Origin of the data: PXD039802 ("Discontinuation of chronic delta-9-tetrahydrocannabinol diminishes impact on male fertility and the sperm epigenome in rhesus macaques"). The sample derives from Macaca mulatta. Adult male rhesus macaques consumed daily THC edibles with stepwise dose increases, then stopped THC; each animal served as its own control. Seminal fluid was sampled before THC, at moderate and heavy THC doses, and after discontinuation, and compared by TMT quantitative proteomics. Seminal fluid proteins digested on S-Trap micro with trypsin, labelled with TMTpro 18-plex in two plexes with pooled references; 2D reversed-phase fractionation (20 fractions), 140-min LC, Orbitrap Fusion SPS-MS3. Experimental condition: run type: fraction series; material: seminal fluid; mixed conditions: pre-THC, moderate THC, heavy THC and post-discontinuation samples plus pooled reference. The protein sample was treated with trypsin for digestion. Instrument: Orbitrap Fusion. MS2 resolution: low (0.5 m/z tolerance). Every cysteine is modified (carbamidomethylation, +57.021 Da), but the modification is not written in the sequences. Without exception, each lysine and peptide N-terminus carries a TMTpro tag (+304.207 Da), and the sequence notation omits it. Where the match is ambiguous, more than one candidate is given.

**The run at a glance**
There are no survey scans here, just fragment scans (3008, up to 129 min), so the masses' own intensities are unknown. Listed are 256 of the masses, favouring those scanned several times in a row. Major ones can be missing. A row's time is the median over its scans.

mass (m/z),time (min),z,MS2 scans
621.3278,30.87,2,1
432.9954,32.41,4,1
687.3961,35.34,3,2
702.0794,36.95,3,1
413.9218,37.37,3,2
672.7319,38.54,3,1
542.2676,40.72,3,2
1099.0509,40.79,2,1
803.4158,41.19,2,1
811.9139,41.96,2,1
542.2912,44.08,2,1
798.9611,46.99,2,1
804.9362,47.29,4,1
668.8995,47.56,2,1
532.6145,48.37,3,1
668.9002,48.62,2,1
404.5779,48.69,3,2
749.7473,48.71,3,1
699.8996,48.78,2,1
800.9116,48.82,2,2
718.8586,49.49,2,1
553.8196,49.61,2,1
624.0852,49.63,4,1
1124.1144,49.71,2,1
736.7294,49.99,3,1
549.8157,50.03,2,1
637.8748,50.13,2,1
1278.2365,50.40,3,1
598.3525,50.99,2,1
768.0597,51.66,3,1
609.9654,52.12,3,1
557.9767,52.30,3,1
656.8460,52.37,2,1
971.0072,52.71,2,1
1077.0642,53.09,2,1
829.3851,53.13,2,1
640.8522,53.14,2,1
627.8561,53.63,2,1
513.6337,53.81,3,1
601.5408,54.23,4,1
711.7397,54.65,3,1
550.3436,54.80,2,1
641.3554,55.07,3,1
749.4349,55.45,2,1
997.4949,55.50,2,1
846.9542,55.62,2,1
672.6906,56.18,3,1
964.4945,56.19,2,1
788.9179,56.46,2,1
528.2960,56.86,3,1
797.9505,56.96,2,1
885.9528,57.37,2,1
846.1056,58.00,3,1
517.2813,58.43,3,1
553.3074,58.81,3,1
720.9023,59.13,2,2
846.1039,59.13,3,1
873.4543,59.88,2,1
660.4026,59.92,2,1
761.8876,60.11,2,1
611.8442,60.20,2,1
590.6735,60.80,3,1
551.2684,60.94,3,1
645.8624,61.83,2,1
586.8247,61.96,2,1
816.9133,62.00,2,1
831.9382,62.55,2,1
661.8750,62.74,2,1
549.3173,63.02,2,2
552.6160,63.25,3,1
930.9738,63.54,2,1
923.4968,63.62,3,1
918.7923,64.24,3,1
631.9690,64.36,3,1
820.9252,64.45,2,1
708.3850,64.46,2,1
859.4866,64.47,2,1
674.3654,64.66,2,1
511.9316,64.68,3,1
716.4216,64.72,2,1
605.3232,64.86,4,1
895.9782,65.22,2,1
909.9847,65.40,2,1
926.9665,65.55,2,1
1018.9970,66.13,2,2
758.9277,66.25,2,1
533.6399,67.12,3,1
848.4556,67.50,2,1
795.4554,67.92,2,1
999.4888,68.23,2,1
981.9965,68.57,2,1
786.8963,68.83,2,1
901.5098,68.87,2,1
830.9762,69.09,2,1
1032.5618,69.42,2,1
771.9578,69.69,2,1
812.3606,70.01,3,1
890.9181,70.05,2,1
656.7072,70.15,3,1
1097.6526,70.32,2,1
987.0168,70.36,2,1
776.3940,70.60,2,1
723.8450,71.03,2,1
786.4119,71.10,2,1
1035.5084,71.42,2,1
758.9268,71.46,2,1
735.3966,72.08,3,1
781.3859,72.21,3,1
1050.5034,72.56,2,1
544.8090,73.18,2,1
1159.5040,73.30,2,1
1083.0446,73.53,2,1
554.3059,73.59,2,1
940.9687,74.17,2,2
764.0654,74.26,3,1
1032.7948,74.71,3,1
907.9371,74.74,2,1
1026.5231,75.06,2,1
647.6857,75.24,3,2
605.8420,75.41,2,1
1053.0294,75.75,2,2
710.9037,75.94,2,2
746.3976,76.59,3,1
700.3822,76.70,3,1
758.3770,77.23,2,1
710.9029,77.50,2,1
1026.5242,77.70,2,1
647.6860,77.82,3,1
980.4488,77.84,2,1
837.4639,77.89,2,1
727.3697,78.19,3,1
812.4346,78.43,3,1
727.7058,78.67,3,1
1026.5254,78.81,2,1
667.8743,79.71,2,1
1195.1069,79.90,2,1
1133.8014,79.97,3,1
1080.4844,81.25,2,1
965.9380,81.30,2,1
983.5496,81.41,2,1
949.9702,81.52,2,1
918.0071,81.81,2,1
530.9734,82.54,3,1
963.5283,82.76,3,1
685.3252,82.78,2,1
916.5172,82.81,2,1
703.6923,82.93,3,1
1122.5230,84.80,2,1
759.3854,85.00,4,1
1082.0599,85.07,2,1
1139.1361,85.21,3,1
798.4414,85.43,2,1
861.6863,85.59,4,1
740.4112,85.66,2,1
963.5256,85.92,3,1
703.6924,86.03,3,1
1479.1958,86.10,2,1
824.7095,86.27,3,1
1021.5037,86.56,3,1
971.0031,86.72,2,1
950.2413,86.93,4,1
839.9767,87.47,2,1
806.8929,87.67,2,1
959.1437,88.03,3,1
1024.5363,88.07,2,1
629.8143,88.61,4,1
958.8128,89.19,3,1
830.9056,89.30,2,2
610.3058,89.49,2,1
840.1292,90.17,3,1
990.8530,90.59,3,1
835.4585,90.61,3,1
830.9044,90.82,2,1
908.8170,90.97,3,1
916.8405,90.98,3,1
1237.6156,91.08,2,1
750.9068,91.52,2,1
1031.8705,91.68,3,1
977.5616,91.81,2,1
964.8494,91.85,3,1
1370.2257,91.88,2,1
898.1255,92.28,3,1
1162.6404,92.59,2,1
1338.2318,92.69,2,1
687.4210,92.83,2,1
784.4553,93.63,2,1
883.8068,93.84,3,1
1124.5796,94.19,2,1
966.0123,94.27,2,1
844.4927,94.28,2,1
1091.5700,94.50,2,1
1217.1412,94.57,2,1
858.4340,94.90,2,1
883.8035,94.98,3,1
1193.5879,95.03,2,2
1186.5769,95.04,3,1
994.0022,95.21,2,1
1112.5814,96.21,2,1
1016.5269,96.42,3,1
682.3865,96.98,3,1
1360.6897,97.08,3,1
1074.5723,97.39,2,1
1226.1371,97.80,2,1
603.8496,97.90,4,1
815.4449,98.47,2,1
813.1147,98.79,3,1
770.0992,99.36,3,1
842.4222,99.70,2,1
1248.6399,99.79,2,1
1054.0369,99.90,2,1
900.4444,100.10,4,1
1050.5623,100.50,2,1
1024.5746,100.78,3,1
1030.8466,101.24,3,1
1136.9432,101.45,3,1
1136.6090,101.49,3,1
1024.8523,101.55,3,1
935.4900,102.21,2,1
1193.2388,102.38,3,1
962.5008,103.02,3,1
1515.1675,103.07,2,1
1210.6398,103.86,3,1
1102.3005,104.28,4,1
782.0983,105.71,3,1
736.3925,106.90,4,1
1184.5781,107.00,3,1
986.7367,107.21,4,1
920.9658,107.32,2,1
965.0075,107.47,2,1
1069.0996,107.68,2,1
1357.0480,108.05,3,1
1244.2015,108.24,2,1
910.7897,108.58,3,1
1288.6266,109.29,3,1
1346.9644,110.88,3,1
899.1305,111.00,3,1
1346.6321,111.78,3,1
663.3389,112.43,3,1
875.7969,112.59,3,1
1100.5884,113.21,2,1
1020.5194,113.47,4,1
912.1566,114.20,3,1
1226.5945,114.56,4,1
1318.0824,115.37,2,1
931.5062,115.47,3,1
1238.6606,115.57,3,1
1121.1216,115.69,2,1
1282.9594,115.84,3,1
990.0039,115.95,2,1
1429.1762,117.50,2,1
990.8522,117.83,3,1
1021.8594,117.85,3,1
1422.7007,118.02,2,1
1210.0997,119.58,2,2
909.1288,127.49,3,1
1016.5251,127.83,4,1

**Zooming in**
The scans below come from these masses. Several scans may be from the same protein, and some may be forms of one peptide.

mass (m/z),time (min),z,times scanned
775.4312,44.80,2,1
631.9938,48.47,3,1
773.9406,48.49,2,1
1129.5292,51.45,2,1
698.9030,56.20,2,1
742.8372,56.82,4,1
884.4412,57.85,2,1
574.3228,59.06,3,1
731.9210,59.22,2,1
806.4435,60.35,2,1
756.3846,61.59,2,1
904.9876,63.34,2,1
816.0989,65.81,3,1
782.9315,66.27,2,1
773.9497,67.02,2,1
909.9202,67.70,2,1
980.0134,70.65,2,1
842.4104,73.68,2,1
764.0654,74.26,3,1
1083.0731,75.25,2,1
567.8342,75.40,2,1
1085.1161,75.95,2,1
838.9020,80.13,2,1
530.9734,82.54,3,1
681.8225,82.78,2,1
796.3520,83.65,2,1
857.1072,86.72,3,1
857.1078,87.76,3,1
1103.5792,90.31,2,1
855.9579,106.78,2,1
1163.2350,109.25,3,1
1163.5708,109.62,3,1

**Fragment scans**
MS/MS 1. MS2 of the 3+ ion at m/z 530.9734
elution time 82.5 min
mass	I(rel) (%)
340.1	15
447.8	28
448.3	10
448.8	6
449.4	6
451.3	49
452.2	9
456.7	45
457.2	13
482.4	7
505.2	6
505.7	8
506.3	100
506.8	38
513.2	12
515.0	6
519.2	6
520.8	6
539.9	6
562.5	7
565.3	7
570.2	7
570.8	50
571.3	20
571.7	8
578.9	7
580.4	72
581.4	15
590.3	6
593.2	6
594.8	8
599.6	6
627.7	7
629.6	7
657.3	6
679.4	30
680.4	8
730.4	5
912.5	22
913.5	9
Top hit: FMETVVEK
Est. probability: 99%
Annotated peaks: {"b6^2": 506.3, "y2": 580.4, "y1": 451.3, "b5^2": 456.7, "y3": 679.4, "b5-18^2": 447.8, "b5": 912.5, "b7^2": 571.3, "y2 13C": 581.4, "y3^2": 340.1, "b5 13C": 913.5, "y3 13C": 680.4, "b2-18": 565.3}

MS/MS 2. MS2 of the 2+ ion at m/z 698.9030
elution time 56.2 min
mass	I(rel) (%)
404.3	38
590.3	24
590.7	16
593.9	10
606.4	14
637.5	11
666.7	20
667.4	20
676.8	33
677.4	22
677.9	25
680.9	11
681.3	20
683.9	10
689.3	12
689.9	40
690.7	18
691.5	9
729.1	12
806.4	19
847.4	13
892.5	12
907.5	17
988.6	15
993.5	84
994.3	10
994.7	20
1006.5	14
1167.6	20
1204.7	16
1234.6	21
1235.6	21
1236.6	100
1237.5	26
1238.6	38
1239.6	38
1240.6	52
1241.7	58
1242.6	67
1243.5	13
Top hit: VTSTLTVSER
Est. probability: 99%
Annotated peaks: {"y9": 993.5, "prec-18^2": 689.9, "b1": 404.3, "b5": 806.4, "b6": 907.5, "b9-18": 1204.7, "b7-18": 988.6, "b7": 1006.5, "y8": 892.5}

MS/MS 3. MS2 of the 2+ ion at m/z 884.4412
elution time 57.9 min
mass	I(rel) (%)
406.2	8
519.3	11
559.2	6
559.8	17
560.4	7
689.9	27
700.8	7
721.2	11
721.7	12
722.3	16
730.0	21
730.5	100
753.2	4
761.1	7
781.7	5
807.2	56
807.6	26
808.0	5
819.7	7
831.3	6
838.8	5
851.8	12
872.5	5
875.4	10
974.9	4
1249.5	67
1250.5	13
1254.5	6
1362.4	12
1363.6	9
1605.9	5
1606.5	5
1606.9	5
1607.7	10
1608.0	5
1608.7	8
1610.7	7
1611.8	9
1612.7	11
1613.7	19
Top hit: TLPGCSSSCPLER
Est. probability: 50%
Annotated peaks: {"y11": 1249.5, "y11 13C": 1250.5, "y12": 1362.4, "b2": 519.3, "prec-18^2": 875.4, "b1": 406.2, "b9": 1254.5, "y7-17": 831.3}

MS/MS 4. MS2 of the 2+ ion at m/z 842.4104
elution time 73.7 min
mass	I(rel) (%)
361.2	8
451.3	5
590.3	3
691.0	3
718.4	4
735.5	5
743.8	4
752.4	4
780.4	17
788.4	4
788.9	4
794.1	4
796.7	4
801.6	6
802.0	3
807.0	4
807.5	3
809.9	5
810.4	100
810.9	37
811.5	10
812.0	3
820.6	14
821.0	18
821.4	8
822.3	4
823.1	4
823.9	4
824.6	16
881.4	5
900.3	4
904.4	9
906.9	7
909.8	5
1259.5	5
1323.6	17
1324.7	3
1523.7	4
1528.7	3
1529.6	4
Top hit: GTGPYPPSM(ox)DWR
Est. probability: 90%
Annotated peaks: {"b10": 1323.6, "b5": 780.4, "y7": 904.4, "y2": 361.2, "a5": 752.4, "b10 13C": 1324.7}

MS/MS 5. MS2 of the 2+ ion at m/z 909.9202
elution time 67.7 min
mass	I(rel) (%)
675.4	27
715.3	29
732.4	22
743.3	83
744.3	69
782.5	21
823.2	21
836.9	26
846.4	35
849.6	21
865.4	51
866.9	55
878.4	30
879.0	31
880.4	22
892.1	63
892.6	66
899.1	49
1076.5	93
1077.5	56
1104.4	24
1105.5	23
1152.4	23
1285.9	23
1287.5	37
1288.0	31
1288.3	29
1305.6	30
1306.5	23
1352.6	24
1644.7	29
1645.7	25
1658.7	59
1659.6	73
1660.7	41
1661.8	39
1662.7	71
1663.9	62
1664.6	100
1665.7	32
Top hit: YCDMTESNPLER
Est. probability: 90%
Annotated peaks: {"y9": 1076.5, "b3": 743.3, "y9 13C": 1077.5, "b8": 1305.6, "y6 or a3": 715.3, "b11": 1644.7, "b11 13C": 1645.7, "b6": 1104.4, "b8 13C": 1306.5}

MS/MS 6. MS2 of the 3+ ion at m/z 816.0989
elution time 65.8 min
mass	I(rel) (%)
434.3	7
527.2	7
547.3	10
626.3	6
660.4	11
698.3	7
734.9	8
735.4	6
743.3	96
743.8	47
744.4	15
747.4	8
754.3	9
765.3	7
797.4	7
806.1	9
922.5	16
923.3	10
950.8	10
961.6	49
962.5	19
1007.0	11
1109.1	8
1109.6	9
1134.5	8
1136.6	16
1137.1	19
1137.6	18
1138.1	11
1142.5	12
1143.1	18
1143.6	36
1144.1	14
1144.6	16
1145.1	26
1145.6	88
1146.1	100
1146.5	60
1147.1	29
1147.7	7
Top hit: EILSVDCSANNPAQAQLRR
Est. probability: 90%
Annotated peaks: {"y13^2": 743.3, "b6": 961.6, "b6 13C": 962.5, "b18^2": 1137.1, "y8-17": 922.5, "y18^2": 1007.0, "b3": 660.4, "y8-17 13C": 923.3, "b2": 547.3, "y17^2": 950.8, "b11^2 or y6-17": 754.3, "b4": 747.4, "b1": 434.3, "y9^2": 527.2, "y5-17": 626.3}

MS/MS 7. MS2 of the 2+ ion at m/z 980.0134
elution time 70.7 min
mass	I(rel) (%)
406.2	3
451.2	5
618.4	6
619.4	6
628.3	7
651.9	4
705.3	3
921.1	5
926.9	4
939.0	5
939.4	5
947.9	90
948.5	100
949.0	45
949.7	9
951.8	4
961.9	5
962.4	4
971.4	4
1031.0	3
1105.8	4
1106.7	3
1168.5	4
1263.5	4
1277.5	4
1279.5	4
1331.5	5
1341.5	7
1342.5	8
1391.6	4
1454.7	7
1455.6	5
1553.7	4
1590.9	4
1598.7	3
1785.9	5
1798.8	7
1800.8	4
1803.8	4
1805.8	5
Top hit: M(ox)GGAGPLGAGPGLWGGAGR
Est. probability: 60%
Annotated peaks: nothing assigned

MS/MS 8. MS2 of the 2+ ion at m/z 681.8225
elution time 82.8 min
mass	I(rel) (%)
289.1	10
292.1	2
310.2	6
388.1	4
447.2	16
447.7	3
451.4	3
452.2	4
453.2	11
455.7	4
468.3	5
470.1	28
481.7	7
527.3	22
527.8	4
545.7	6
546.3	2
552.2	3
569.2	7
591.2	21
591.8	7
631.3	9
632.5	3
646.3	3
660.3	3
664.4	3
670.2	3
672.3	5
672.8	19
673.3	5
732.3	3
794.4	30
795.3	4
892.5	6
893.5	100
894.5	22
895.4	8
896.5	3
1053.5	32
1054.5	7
Top hit: unknown

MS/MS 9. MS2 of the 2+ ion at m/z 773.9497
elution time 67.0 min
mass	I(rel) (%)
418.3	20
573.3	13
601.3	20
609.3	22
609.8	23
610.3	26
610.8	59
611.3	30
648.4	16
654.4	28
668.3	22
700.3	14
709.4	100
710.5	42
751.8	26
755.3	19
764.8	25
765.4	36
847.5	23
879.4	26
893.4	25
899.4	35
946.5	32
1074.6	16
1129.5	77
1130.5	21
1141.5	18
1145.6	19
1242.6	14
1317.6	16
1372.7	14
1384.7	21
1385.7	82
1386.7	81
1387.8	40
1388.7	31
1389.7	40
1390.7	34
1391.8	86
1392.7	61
Top hit: LTEQAVQAINR
Est. probability: 99%
Annotated peaks: {"y10": 1129.5, "y8": 899.4, "b6": 946.5, "prec-18^2": 764.8, "b5": 847.5, "y10 13C": 1130.5, "y5": 601.3, "b1": 418.3, "b8": 1145.6, "b7": 1074.6, "b3": 648.4, "b10": 1372.7, "y6": 700.3}

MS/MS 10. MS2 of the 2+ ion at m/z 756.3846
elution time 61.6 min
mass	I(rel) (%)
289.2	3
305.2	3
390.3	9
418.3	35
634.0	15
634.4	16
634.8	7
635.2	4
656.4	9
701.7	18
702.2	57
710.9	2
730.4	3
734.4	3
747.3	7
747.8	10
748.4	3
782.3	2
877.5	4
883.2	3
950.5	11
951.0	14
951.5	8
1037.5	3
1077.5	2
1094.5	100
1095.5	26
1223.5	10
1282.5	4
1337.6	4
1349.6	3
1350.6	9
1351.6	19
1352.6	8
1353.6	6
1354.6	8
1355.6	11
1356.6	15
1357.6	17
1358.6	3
Top hit: LPNTFCGENR
Est. probability: 99%
Annotated peaks: {"y9": 1094.5, "b1": 418.3, "y9 13C": 1095.5, "b8": 1223.5, "a1": 390.3, "prec-18^2": 747.3, "b9": 1337.6, "b5": 877.5, "b6": 1037.5, "b4": 730.4, "y2": 289.2, "y7": 883.2, "y6": 782.3}

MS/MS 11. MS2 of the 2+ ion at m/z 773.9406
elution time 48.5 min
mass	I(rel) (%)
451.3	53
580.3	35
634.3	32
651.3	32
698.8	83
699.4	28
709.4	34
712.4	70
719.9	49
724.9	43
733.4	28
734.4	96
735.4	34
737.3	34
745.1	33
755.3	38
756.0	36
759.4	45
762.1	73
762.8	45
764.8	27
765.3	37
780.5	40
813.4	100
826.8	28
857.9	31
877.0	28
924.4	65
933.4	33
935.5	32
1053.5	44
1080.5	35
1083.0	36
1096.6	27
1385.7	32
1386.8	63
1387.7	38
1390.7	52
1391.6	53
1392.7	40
Top hit: SVQDQAYK
Est. probability: 85%
Annotated peaks: {"y4": 813.4, "b4": 734.4, "y1": 451.3, "prec-18^2": 765.3, "b4 13C": 735.4, "b6": 933.4, "b7": 1096.6}

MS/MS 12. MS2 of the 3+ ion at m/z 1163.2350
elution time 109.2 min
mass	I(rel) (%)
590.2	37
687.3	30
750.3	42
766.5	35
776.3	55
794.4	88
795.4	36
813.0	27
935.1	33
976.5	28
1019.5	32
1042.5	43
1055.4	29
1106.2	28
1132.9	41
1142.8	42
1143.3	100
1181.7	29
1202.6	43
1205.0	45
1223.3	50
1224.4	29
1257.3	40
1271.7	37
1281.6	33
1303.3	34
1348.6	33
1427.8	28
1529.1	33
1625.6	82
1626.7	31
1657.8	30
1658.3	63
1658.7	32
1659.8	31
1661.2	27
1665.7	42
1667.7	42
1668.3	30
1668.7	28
Top hit: ESSWPQGFGQLTQLGMEQHYELGEYIR
Est. probability: 90%
Annotated peaks: {"b4": 794.4, "b4-18": 776.3, "y8": 1042.5, "y6": 750.3, "y19^2": 1132.9, "b3-18 or y9^2": 590.2, "b4 13C": 795.4, "b6": 1019.5, "b26^2": 1657.8, "y13^2": 813.0}

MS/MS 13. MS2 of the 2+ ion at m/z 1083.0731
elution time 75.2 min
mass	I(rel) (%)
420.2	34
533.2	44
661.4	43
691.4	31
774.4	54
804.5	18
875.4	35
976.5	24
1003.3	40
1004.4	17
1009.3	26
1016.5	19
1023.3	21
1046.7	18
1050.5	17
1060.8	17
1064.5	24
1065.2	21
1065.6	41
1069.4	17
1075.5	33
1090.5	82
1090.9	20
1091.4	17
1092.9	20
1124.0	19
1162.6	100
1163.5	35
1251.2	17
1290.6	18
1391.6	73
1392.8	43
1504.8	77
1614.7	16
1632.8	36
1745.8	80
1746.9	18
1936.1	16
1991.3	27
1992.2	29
Top hit: DIQLTQSPSSLSASVGDR
Est. probability: 99%
Annotated peaks: {"y12": 1162.6, "b7": 1090.5, "y17": 1745.8, "y15": 1504.8, "y14": 1391.6, "b4": 774.4, "y5": 533.2, "b3": 661.4, "b6": 1003.3, "y16": 1632.8, "y12 13C": 1163.5, "b5": 875.4, "b1": 420.2, "y11": 1075.5, "y7": 691.4, "y8": 804.5, "y13": 1290.6, "y17 13C": 1746.9, "b6 13C": 1004.4, "y16-18 or b13-18": 1614.7}

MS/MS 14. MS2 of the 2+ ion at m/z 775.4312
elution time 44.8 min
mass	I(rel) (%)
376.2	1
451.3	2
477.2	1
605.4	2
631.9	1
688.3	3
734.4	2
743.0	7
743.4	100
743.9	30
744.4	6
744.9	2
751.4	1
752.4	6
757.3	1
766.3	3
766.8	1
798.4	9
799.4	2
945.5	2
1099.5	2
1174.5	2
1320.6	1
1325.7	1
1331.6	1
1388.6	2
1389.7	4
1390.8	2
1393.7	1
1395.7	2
Top hit: ATQM(ox)PSYK
Est. probability: 90%
Annotated peaks: {"y4": 798.4, "b4": 752.4, "prec-18^2": 766.3, "b3": 605.4, "y1": 451.3, "b4-18": 734.4, "y4 13C": 799.4}

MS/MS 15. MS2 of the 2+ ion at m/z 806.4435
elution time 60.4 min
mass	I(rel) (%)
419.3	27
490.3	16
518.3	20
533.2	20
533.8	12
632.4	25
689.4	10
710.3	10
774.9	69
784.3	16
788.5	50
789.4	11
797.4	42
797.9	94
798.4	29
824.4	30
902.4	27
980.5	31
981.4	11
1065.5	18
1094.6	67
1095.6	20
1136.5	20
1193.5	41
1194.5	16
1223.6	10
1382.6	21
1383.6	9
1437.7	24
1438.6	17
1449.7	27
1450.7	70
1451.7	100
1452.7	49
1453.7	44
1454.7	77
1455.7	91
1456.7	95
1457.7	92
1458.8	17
Top hit: NVNGVNYASITR
Est. probability: 99%
Annotated peaks: {"y10": 1094.6, "b5": 788.5, "prec-18^2": 797.4, "y11": 1193.5, "y9": 980.5, "y7": 824.4, "b1": 419.3, "b6": 902.4, "b3": 632.4, "b11": 1437.7, "y10 13C": 1095.6, "b8": 1136.5, "b2": 518.3, "b7": 1065.5, "b11 13C": 1438.6, "a2": 490.3, "y11 13C": 1194.5, "b5 13C": 789.4, "y9 13C": 981.4, "y6": 710.3, "b9": 1223.6, "b4": 689.4}

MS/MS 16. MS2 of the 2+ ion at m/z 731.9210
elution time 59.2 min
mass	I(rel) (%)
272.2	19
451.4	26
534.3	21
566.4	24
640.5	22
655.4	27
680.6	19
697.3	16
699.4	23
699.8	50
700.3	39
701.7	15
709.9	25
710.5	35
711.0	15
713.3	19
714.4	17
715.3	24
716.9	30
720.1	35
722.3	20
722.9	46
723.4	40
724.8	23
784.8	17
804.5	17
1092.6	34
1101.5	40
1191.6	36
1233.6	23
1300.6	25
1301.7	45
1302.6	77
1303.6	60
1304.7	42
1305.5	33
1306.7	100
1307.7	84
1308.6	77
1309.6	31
Top hit: GPQQTLYVPR
Est. probability: 99%
Annotated peaks: {"prec-18^2": 722.9, "y9": 1101.5, "b8": 1191.6, "b7": 1092.6, "b4": 715.3, "y4": 534.3, "y2": 272.2, "b4-18": 697.3}

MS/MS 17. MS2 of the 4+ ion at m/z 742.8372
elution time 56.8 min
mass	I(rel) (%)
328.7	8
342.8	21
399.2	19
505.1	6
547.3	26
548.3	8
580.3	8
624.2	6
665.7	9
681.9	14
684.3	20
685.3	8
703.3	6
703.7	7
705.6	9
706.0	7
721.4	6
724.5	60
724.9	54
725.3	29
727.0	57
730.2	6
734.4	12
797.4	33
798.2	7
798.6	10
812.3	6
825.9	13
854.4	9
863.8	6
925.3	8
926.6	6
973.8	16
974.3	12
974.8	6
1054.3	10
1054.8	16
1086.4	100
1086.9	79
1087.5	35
Top hit: NQHIPQYCGSCWAHASTSAM(ox)ADR
Est. probability: 90%
Annotated peaks: {"y19^2": 1086.4, "y19^3": 724.5, "b4": 797.4, "b2": 547.3, "b3^2": 342.8, "b3": 684.3, "b4^2": 399.2, "y17^2": 973.8, "y8": 854.4, "b15^3": 705.6, "y9": 925.3, "b3 13C": 685.3, "b2 13C": 548.3, "y15^2": 812.3}

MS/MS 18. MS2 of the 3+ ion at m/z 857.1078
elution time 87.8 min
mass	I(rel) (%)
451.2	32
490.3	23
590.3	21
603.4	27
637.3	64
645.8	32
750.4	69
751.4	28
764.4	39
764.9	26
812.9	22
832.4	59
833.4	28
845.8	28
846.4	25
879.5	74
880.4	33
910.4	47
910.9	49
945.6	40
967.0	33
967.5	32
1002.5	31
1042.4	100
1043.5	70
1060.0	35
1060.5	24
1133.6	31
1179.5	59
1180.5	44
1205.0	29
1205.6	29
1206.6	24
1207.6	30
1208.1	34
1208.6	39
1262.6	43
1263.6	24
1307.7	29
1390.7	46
Relative to scan 12, the neutral mass is about 918.38 Da lighter. Recurring here: that scan's y6, y8 and y13^2.
Top hit: GQLTQLGMEQHYELGEYIR
Est. probability: 99%
Annotated peaks: {"y8": 1042.4, "y7": 879.5, "y8 13C": 1043.5, "y6": 750.4, "y5": 637.3, "b5": 832.4, "y9": 1179.5, "b13^2": 910.9, "b10": 1390.7, "y9 13C": 1180.5, "b9": 1262.6, "b6": 945.6, "b11^2": 764.4, "b16^2": 1060.0, "y7 13C": 880.4, "b14^2": 967.0, "y3": 451.2, "b7": 1002.5, "b8": 1133.6, "y10": 1307.7, "b12^2": 845.8, "b5 13C": 833.4, "y6 13C": 751.4, "b3": 603.4, "b9 13C": 1263.6, "b2": 490.3, "y13^2": 812.9, "y9^2": 590.3}

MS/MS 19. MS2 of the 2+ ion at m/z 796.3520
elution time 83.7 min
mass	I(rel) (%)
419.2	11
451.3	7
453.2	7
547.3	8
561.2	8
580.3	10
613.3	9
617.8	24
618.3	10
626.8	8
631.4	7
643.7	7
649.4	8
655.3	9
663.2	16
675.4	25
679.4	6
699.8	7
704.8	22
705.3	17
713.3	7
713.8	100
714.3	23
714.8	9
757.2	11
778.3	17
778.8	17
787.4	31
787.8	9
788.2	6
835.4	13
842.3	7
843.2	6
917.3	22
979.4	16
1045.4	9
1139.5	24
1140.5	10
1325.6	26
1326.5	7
Top hit: NQGACGSCWTF
Est. probability: 99%
Annotated peaks: {"prec-18^2": 787.4, "b9": 1325.6, "b4": 675.4, "b8": 1139.5, "y7": 917.3, "b7": 979.4, "b5": 835.4, "y6": 757.2, "b1": 419.2, "b8 13C": 1140.5, "y4": 613.3, "y9": 1045.4, "b2": 547.3, "y3": 453.2, "b9 13C": 1326.5}

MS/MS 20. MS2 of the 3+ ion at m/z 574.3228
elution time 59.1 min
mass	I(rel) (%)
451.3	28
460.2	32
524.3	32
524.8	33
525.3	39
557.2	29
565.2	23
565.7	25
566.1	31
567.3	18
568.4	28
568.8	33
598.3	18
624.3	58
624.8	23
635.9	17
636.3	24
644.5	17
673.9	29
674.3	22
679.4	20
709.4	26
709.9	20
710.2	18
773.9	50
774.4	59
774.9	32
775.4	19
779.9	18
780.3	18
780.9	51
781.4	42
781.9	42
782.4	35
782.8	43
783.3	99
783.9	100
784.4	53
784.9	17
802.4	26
Top hit: RELSESLQVAER
Est. probability: 95%
Annotated peaks: {"b11^2": 774.4, "b8^2": 624.3, "b9^2": 673.9, "b10^2": 709.4, "y7": 802.4}

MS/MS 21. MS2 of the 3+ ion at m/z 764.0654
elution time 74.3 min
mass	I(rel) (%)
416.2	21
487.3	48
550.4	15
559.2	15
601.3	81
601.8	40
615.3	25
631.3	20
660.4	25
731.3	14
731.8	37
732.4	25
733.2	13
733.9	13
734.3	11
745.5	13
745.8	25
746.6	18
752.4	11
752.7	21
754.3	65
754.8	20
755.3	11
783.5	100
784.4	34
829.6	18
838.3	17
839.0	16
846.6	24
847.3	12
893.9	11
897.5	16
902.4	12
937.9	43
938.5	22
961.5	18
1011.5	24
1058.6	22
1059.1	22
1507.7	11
Relative to scan 6, this peptide measures about 156.10 Da lighter. The peaks in common include scan 6's b3 and b6. Shifted by that mass, divided by the ion's charge: that scan's b18^2 to 1058.6 (b17^2 here).
Top hit: EILSVDCSANNPAQAQLR
Est. probability: 99%
Annotated peaks: {"y7": 783.5, "b11^2": 754.3, "y4": 487.3, "b15^2": 937.9, "y7 13C": 784.4, "b3": 660.4, "y5": 615.3, "y9": 1011.5, "b5": 846.6, "b17^2": 1058.6, "y3": 416.2, "b9-18^2": 631.3, "b13-18^2": 829.6, "b6": 961.5, "b13^2": 838.3, "y8": 897.5, "b11-18^2": 745.5, "b14^2": 902.4, "b11": 1507.7}

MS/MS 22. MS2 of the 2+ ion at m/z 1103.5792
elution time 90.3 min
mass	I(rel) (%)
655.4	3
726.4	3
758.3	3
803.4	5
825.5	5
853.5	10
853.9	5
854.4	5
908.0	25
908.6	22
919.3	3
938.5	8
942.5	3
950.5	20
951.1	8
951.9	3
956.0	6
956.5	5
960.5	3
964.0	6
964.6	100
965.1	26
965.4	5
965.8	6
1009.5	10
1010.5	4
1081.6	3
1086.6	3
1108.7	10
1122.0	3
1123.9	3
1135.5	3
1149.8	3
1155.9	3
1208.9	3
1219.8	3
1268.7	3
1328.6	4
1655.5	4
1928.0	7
Top hit: VNHAVLAVGYGEENGIPY
Est. probability: 99%
Annotated peaks: {"b16^2": 964.6, "b15^2": 908.0, "b8": 1108.7, "b7": 1009.5, "b6": 938.5, "b16": 1928.0, "b5": 825.5, "y7-18": 803.4, "b10": 1328.6, "b7 13C": 1010.5, "y12": 1268.7, "b4": 726.4, "b3": 655.4}

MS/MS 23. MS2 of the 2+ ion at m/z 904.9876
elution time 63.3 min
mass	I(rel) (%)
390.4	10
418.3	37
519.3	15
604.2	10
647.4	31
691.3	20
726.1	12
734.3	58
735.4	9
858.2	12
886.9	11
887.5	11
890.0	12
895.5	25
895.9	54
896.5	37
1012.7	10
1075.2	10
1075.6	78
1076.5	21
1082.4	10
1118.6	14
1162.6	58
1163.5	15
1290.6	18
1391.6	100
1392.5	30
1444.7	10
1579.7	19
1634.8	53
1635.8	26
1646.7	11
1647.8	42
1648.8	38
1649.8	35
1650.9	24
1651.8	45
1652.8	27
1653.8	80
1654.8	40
Compared with scan 13, this peptide measures about 356.17 Da lighter. The peaks in common include that scan's y7, y11, y12, y13 and y14. Moved by the same mass: scan 13's b4 to 418.3 (b1 here), b5 to 519.3 (b2 here), b6 to 647.4 (b3 here), b7 to 734.3 (b4 here).
Top hit: LTQSPSSLSASVGDR
Est. probability: 99%
Annotated peaks: {"y14": 1391.6, "y11": 1075.6, "y12": 1162.6, "b4": 734.3, "prec-18^2": 895.9, "b14": 1634.8, "b1": 418.3, "b3": 647.4, "y14 13C": 1392.5, "b14 13C": 1635.8, "y11 13C": 1076.5, "y7": 691.3, "y13": 1290.6, "b2": 519.3, "y12 13C": 1163.5, "b8": 1118.6, "y6": 604.2, "a1": 390.4, "b4 13C": 735.4}

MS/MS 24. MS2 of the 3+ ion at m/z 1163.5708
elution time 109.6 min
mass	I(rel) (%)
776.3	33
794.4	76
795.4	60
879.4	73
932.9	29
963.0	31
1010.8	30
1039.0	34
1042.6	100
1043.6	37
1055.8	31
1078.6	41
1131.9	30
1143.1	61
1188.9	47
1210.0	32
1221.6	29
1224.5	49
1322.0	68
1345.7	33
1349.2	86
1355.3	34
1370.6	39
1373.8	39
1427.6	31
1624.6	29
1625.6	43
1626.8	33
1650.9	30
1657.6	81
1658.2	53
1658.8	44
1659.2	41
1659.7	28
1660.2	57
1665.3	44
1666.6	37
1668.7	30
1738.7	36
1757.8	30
Top hit: ESSWPQGFGQLTQLGMEQHYELGEYIR via the M+1 peak
Est. probability: 55%
Annotated peaks: {"y8": 1042.6, "b26^2": 1657.6, "b4": 794.4, "y7": 879.4, "y8 13C": 1043.6, "b14^2": 932.9, "y13": 1624.6}

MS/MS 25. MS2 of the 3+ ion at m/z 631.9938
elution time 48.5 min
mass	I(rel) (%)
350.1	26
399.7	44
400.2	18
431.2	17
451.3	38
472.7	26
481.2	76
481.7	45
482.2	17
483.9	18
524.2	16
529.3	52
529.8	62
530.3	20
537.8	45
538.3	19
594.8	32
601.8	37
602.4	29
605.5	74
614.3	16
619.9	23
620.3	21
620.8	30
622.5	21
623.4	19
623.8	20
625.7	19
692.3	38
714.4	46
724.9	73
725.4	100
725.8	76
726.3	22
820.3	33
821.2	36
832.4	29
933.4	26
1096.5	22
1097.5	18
Top hit: HEQVYIQSTDVDR
Est. probability: 99%
Annotated peaks: {"b5^2": 481.2, "y5": 605.5, "b6^2": 537.8, "b4^2": 399.7, "y6": 692.3, "b7^2": 601.8, "y7": 820.3, "b3^2": 350.1, "y8": 933.4, "y9": 1096.5, "y9 13C": 1097.5}

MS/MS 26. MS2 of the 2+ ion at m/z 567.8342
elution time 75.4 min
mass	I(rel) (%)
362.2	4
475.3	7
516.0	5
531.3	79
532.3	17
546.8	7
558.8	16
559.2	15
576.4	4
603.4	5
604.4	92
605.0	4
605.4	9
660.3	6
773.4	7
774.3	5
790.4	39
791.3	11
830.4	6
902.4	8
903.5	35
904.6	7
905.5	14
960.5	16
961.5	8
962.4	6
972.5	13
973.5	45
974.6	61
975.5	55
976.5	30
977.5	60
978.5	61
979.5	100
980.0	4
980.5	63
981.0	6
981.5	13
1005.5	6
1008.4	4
Top hit: GLEWLGR
Est. probability: 90%
Other possibilities: GLEWIGR (confidence 5%)
Mass alone cannot separate the I and L versions.
Annotated peaks, assuming the first: {"b3": 604.4, "y4": 531.3, "b4": 790.4, "b5": 903.5, "y4 13C": 532.3, "b6": 960.5, "prec-18^2": 558.8, "b4 13C": 791.3, "b6 13C": 961.5, "b5 13C": 904.6, "y6": 773.4, "b2": 475.3, "y5": 660.3, "a3": 576.4, "b1": 362.2}

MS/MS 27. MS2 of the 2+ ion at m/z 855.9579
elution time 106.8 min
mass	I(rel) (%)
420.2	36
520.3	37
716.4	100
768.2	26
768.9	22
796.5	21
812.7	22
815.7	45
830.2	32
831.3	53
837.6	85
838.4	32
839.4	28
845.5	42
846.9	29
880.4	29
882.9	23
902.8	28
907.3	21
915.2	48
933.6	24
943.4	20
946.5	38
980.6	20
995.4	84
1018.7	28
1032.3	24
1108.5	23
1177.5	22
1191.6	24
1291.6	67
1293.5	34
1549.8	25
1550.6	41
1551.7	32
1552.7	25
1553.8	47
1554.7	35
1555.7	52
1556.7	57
Top hit: DTMVEDLVVMVR
Est. probability: 90%
Annotated peaks: {"y6": 716.4, "b6": 995.4, "y11": 1291.6, "y7": 831.3, "b1": 420.2, "prec-18^2": 846.9, "b5": 880.4, "b7": 1108.5, "y8-17": 943.4}

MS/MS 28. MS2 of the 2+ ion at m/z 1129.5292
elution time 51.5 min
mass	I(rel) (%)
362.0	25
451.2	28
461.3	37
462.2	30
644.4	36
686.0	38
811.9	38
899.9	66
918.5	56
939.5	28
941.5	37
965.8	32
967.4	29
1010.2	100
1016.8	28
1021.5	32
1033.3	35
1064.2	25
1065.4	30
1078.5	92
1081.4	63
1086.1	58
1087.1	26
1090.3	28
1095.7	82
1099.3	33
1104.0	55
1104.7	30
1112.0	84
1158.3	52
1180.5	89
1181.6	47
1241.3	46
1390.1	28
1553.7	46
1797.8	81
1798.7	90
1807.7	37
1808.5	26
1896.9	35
Top hit: GVPCEACPNNCEDK
Est. probability: 90%
Annotated peaks: {"b7": 1078.5, "y12 13C": 1798.7, "y7": 1180.5, "y12": 1797.8, "y12^2": 899.9, "b6": 918.5, "y7 13C": 1181.6, "b2": 461.3, "b13": 1807.7, "y13": 1896.9, "y1": 451.2, "b1": 362.0}

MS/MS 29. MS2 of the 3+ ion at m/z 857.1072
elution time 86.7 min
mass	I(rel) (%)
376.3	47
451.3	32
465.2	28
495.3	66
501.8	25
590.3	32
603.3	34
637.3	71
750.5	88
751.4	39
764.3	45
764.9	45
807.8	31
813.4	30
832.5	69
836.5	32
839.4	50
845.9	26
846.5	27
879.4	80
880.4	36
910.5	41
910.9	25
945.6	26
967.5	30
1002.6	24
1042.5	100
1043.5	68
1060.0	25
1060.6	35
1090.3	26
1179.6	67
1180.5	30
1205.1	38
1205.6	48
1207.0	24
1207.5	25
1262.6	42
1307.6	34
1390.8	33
Same precursor as scan 18. The peaks in common include scan 18's y5, y6, y7, y8, y9, y9^2, y10 and y13^2.
Top hit: GQLTQLGMEQHYELGEYIR
Est. probability: 99%
Annotated peaks: {"y8": 1042.5, "y6": 750.5, "y7": 879.4, "y5": 637.3, "b5": 832.5, "y8 13C": 1043.5, "y9": 1179.6, "b11^2": 764.3, "b9": 1262.6, "b13^2": 910.5, "y6 13C": 751.4, "y7 13C": 880.4, "b3": 603.3, "y10": 1307.6, "b10": 1390.8, "y9^2": 590.3, "y3": 451.3, "b14^2": 967.5, "y13^2": 813.4, "y9 13C": 1180.5, "b6": 945.6, "b12^2": 845.9, "b7^2": 501.8, "b16^2": 1060.0, "b7": 1002.6}

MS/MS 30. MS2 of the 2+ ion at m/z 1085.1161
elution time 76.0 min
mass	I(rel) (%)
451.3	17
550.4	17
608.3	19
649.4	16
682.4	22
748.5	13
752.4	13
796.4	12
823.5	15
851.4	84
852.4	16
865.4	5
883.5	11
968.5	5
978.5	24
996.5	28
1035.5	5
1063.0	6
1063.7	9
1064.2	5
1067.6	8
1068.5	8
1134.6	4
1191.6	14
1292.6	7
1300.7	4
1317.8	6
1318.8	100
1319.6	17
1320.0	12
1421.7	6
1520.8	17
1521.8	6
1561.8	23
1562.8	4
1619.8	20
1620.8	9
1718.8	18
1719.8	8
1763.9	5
Top hit: TSDSGVPSGVTEVVVK
Est. probability: 99%
Annotated peaks: {"y10": 1318.8, "b6": 851.4, "y6": 978.5, "y13": 1561.8, "b14": 1619.8, "b3": 608.3, "b15": 1718.8, "b13": 1520.8, "y2": 550.4, "y1": 451.3, "y10 13C": 1319.6, "b6 13C": 852.4, "y3": 649.4, "a6": 823.5, "b10": 1191.6, "b5": 752.4, "y4": 748.5, "b14 13C": 1620.8, "b15 13C": 1719.8, "b11": 1292.6, "b13 13C": 1521.8, "b12": 1421.7, "b8": 1035.5, "y15": 1763.9, "y13 13C": 1562.8, "y8": 1134.6, "y10-18": 1300.7}

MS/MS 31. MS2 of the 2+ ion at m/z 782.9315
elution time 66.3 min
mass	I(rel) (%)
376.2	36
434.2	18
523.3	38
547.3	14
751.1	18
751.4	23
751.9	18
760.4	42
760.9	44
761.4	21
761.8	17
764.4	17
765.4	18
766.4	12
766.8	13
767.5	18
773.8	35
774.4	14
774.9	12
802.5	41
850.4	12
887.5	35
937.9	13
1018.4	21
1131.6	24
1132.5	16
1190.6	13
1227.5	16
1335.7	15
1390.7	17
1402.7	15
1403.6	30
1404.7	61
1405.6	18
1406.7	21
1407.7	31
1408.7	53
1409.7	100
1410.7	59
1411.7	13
Top hit: ELSESLQVAER
Est. probability: 90%
Annotated peaks: {"y7": 802.5, "prec-18^2": 773.8, "y10": 1131.6, "y9": 1018.4, "b1": 434.2, "b10": 1390.7, "y10 13C": 1132.5, "b2": 547.3, "b8": 1190.6, "b5": 850.4}

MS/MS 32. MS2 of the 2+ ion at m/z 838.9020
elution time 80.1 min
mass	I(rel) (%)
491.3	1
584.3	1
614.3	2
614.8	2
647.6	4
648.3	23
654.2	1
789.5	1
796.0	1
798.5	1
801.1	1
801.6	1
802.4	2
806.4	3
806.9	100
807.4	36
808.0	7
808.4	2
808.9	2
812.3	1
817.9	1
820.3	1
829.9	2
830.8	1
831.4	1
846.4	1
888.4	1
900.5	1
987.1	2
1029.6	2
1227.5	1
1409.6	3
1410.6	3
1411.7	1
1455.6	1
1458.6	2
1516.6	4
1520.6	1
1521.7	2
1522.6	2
Top hit: GEYFVEM(ox)YYR
Est. probability: 90%
Annotated peaks: {"y4": 648.3, "b6": 1029.6}

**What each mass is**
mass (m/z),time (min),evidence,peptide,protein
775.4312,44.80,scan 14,ATQM(ox)PSYK,ACP3
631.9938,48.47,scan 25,HEQVYIQSTDVDR,ACP3
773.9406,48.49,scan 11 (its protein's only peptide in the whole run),SVQDQAYK,NRG2 (rests on one peptide)
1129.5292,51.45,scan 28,GVPCEACPNNCEDK,CRISP1
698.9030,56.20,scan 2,VTSTLTVSER,Ig-like domain-containing protein (G7MWV9)
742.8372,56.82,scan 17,NQHIPQYCGSCWAHASTSAM(ox)ADR,CTSZ
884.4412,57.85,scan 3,TLPGCSSSCPLER (uncertain),"ACP3, if the peptide is right"
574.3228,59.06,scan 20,RELSESLQVAER,CLU
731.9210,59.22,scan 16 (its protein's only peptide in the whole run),GPQQTLYVPR,GLB1L (rests on one peptide)
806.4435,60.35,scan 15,NVNGVNYASITR,CTSZ
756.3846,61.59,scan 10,LPNTFCGENR,CRISP1
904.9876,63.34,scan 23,LTQSPSSLSASVGDR,IGKV1-38
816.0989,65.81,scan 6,EILSVDCSANNPAQAQLRR,CLU
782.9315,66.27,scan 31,ELSESLQVAER,CLU
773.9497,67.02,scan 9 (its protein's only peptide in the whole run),LTEQAVQAINR,CPPED1 (rests on one peptide)
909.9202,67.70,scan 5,YCDMTESNPLER,CRISP1
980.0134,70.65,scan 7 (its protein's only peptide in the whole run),M(ox)GGAGPLGAGPGLWGGAGR (uncertain),"CCNDBP1, if the peptide is right (rests on one peptide)"
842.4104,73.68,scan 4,GTGPYPPSM(ox)DWR,CTSH
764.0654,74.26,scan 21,EILSVDCSANNPAQAQLR,CLU
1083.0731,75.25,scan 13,DIQLTQSPSSLSASVGDR,IGKV1-38
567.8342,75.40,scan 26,GLEWLGR,Ig-like domain-containing protein (G7MWV9)
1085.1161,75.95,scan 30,TSDSGVPSGVTEVVVK,CLU
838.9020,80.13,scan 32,GEYFVEM(ox)YYR,ACP3
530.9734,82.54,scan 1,FMETVVEK,CLU
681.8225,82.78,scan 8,unassigned,-
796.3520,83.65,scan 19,NQGACGSCWTF,CTSH
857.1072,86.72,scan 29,GQLTQLGMEQHYELGEYIR,ACP3
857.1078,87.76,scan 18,GQLTQLGMEQHYELGEYIR,ACP3
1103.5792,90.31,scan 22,VNHAVLAVGYGEENGIPY,CTSH
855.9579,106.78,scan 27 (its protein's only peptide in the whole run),DTMVEDLVVMVR,Complement component C8 beta chain (G7MH97) (rests on one peptide)
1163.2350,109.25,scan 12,ESSWPQGFGQLTQLGMEQHYELGEYIR,ACP3
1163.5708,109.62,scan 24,ESSWPQGFGQLTQLGMEQHYELGEYIR via the M+1 peak (uncertain),"ACP3, if the peptide is right"

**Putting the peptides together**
- Scans 1, 6, 20, 21, 30 and 31: 6 peptides of Clusterin (CLU, A0A5F7ZJ02). These scans cover residues 347-376, 433-448 and 470-477 of its 489 residues.
- Scans 2 and 26: 2 peptides of Ig-like domain-containing protein (EGK_18625, G7MWV9). These scans cover residues 66-72 and 325-334 of its 600 residues.
- Scans 4, 19 and 22: 3 peptides of Pro-cathepsin H (CTSH, F6R7P5). These scans cover residues 112-123, 134-144 and 279-296 of its 335 residues.
- Scans 5, 10 and 28: 3 peptides of Cysteine-rich secretory protein 1 (CRISP1, Q9XSD3). These scans cover residues 81-92, 94-103 and 192-205 of its 249 residues.
- Scans 12, 14, 18, 25, 29 and 32: 5 peptides of acid phosphatase (ACP3, F7FVP6). These scans cover residues 60-86, 99-111, 274-281 and 323-332 of its 418 residues. Scans 3 and 24 may belong here too.
- Scans 13 and 23: 2 peptides of IGKV1-38*01 (IGKV1-38, A0AA48P8T5). These scans cover residues 23-40 of its 118 residues.
- Scans 15 and 17: 2 peptides of Cathepsin Z (CTSZ, G7N4B3). These scans cover residues 70-104 of its 303 residues.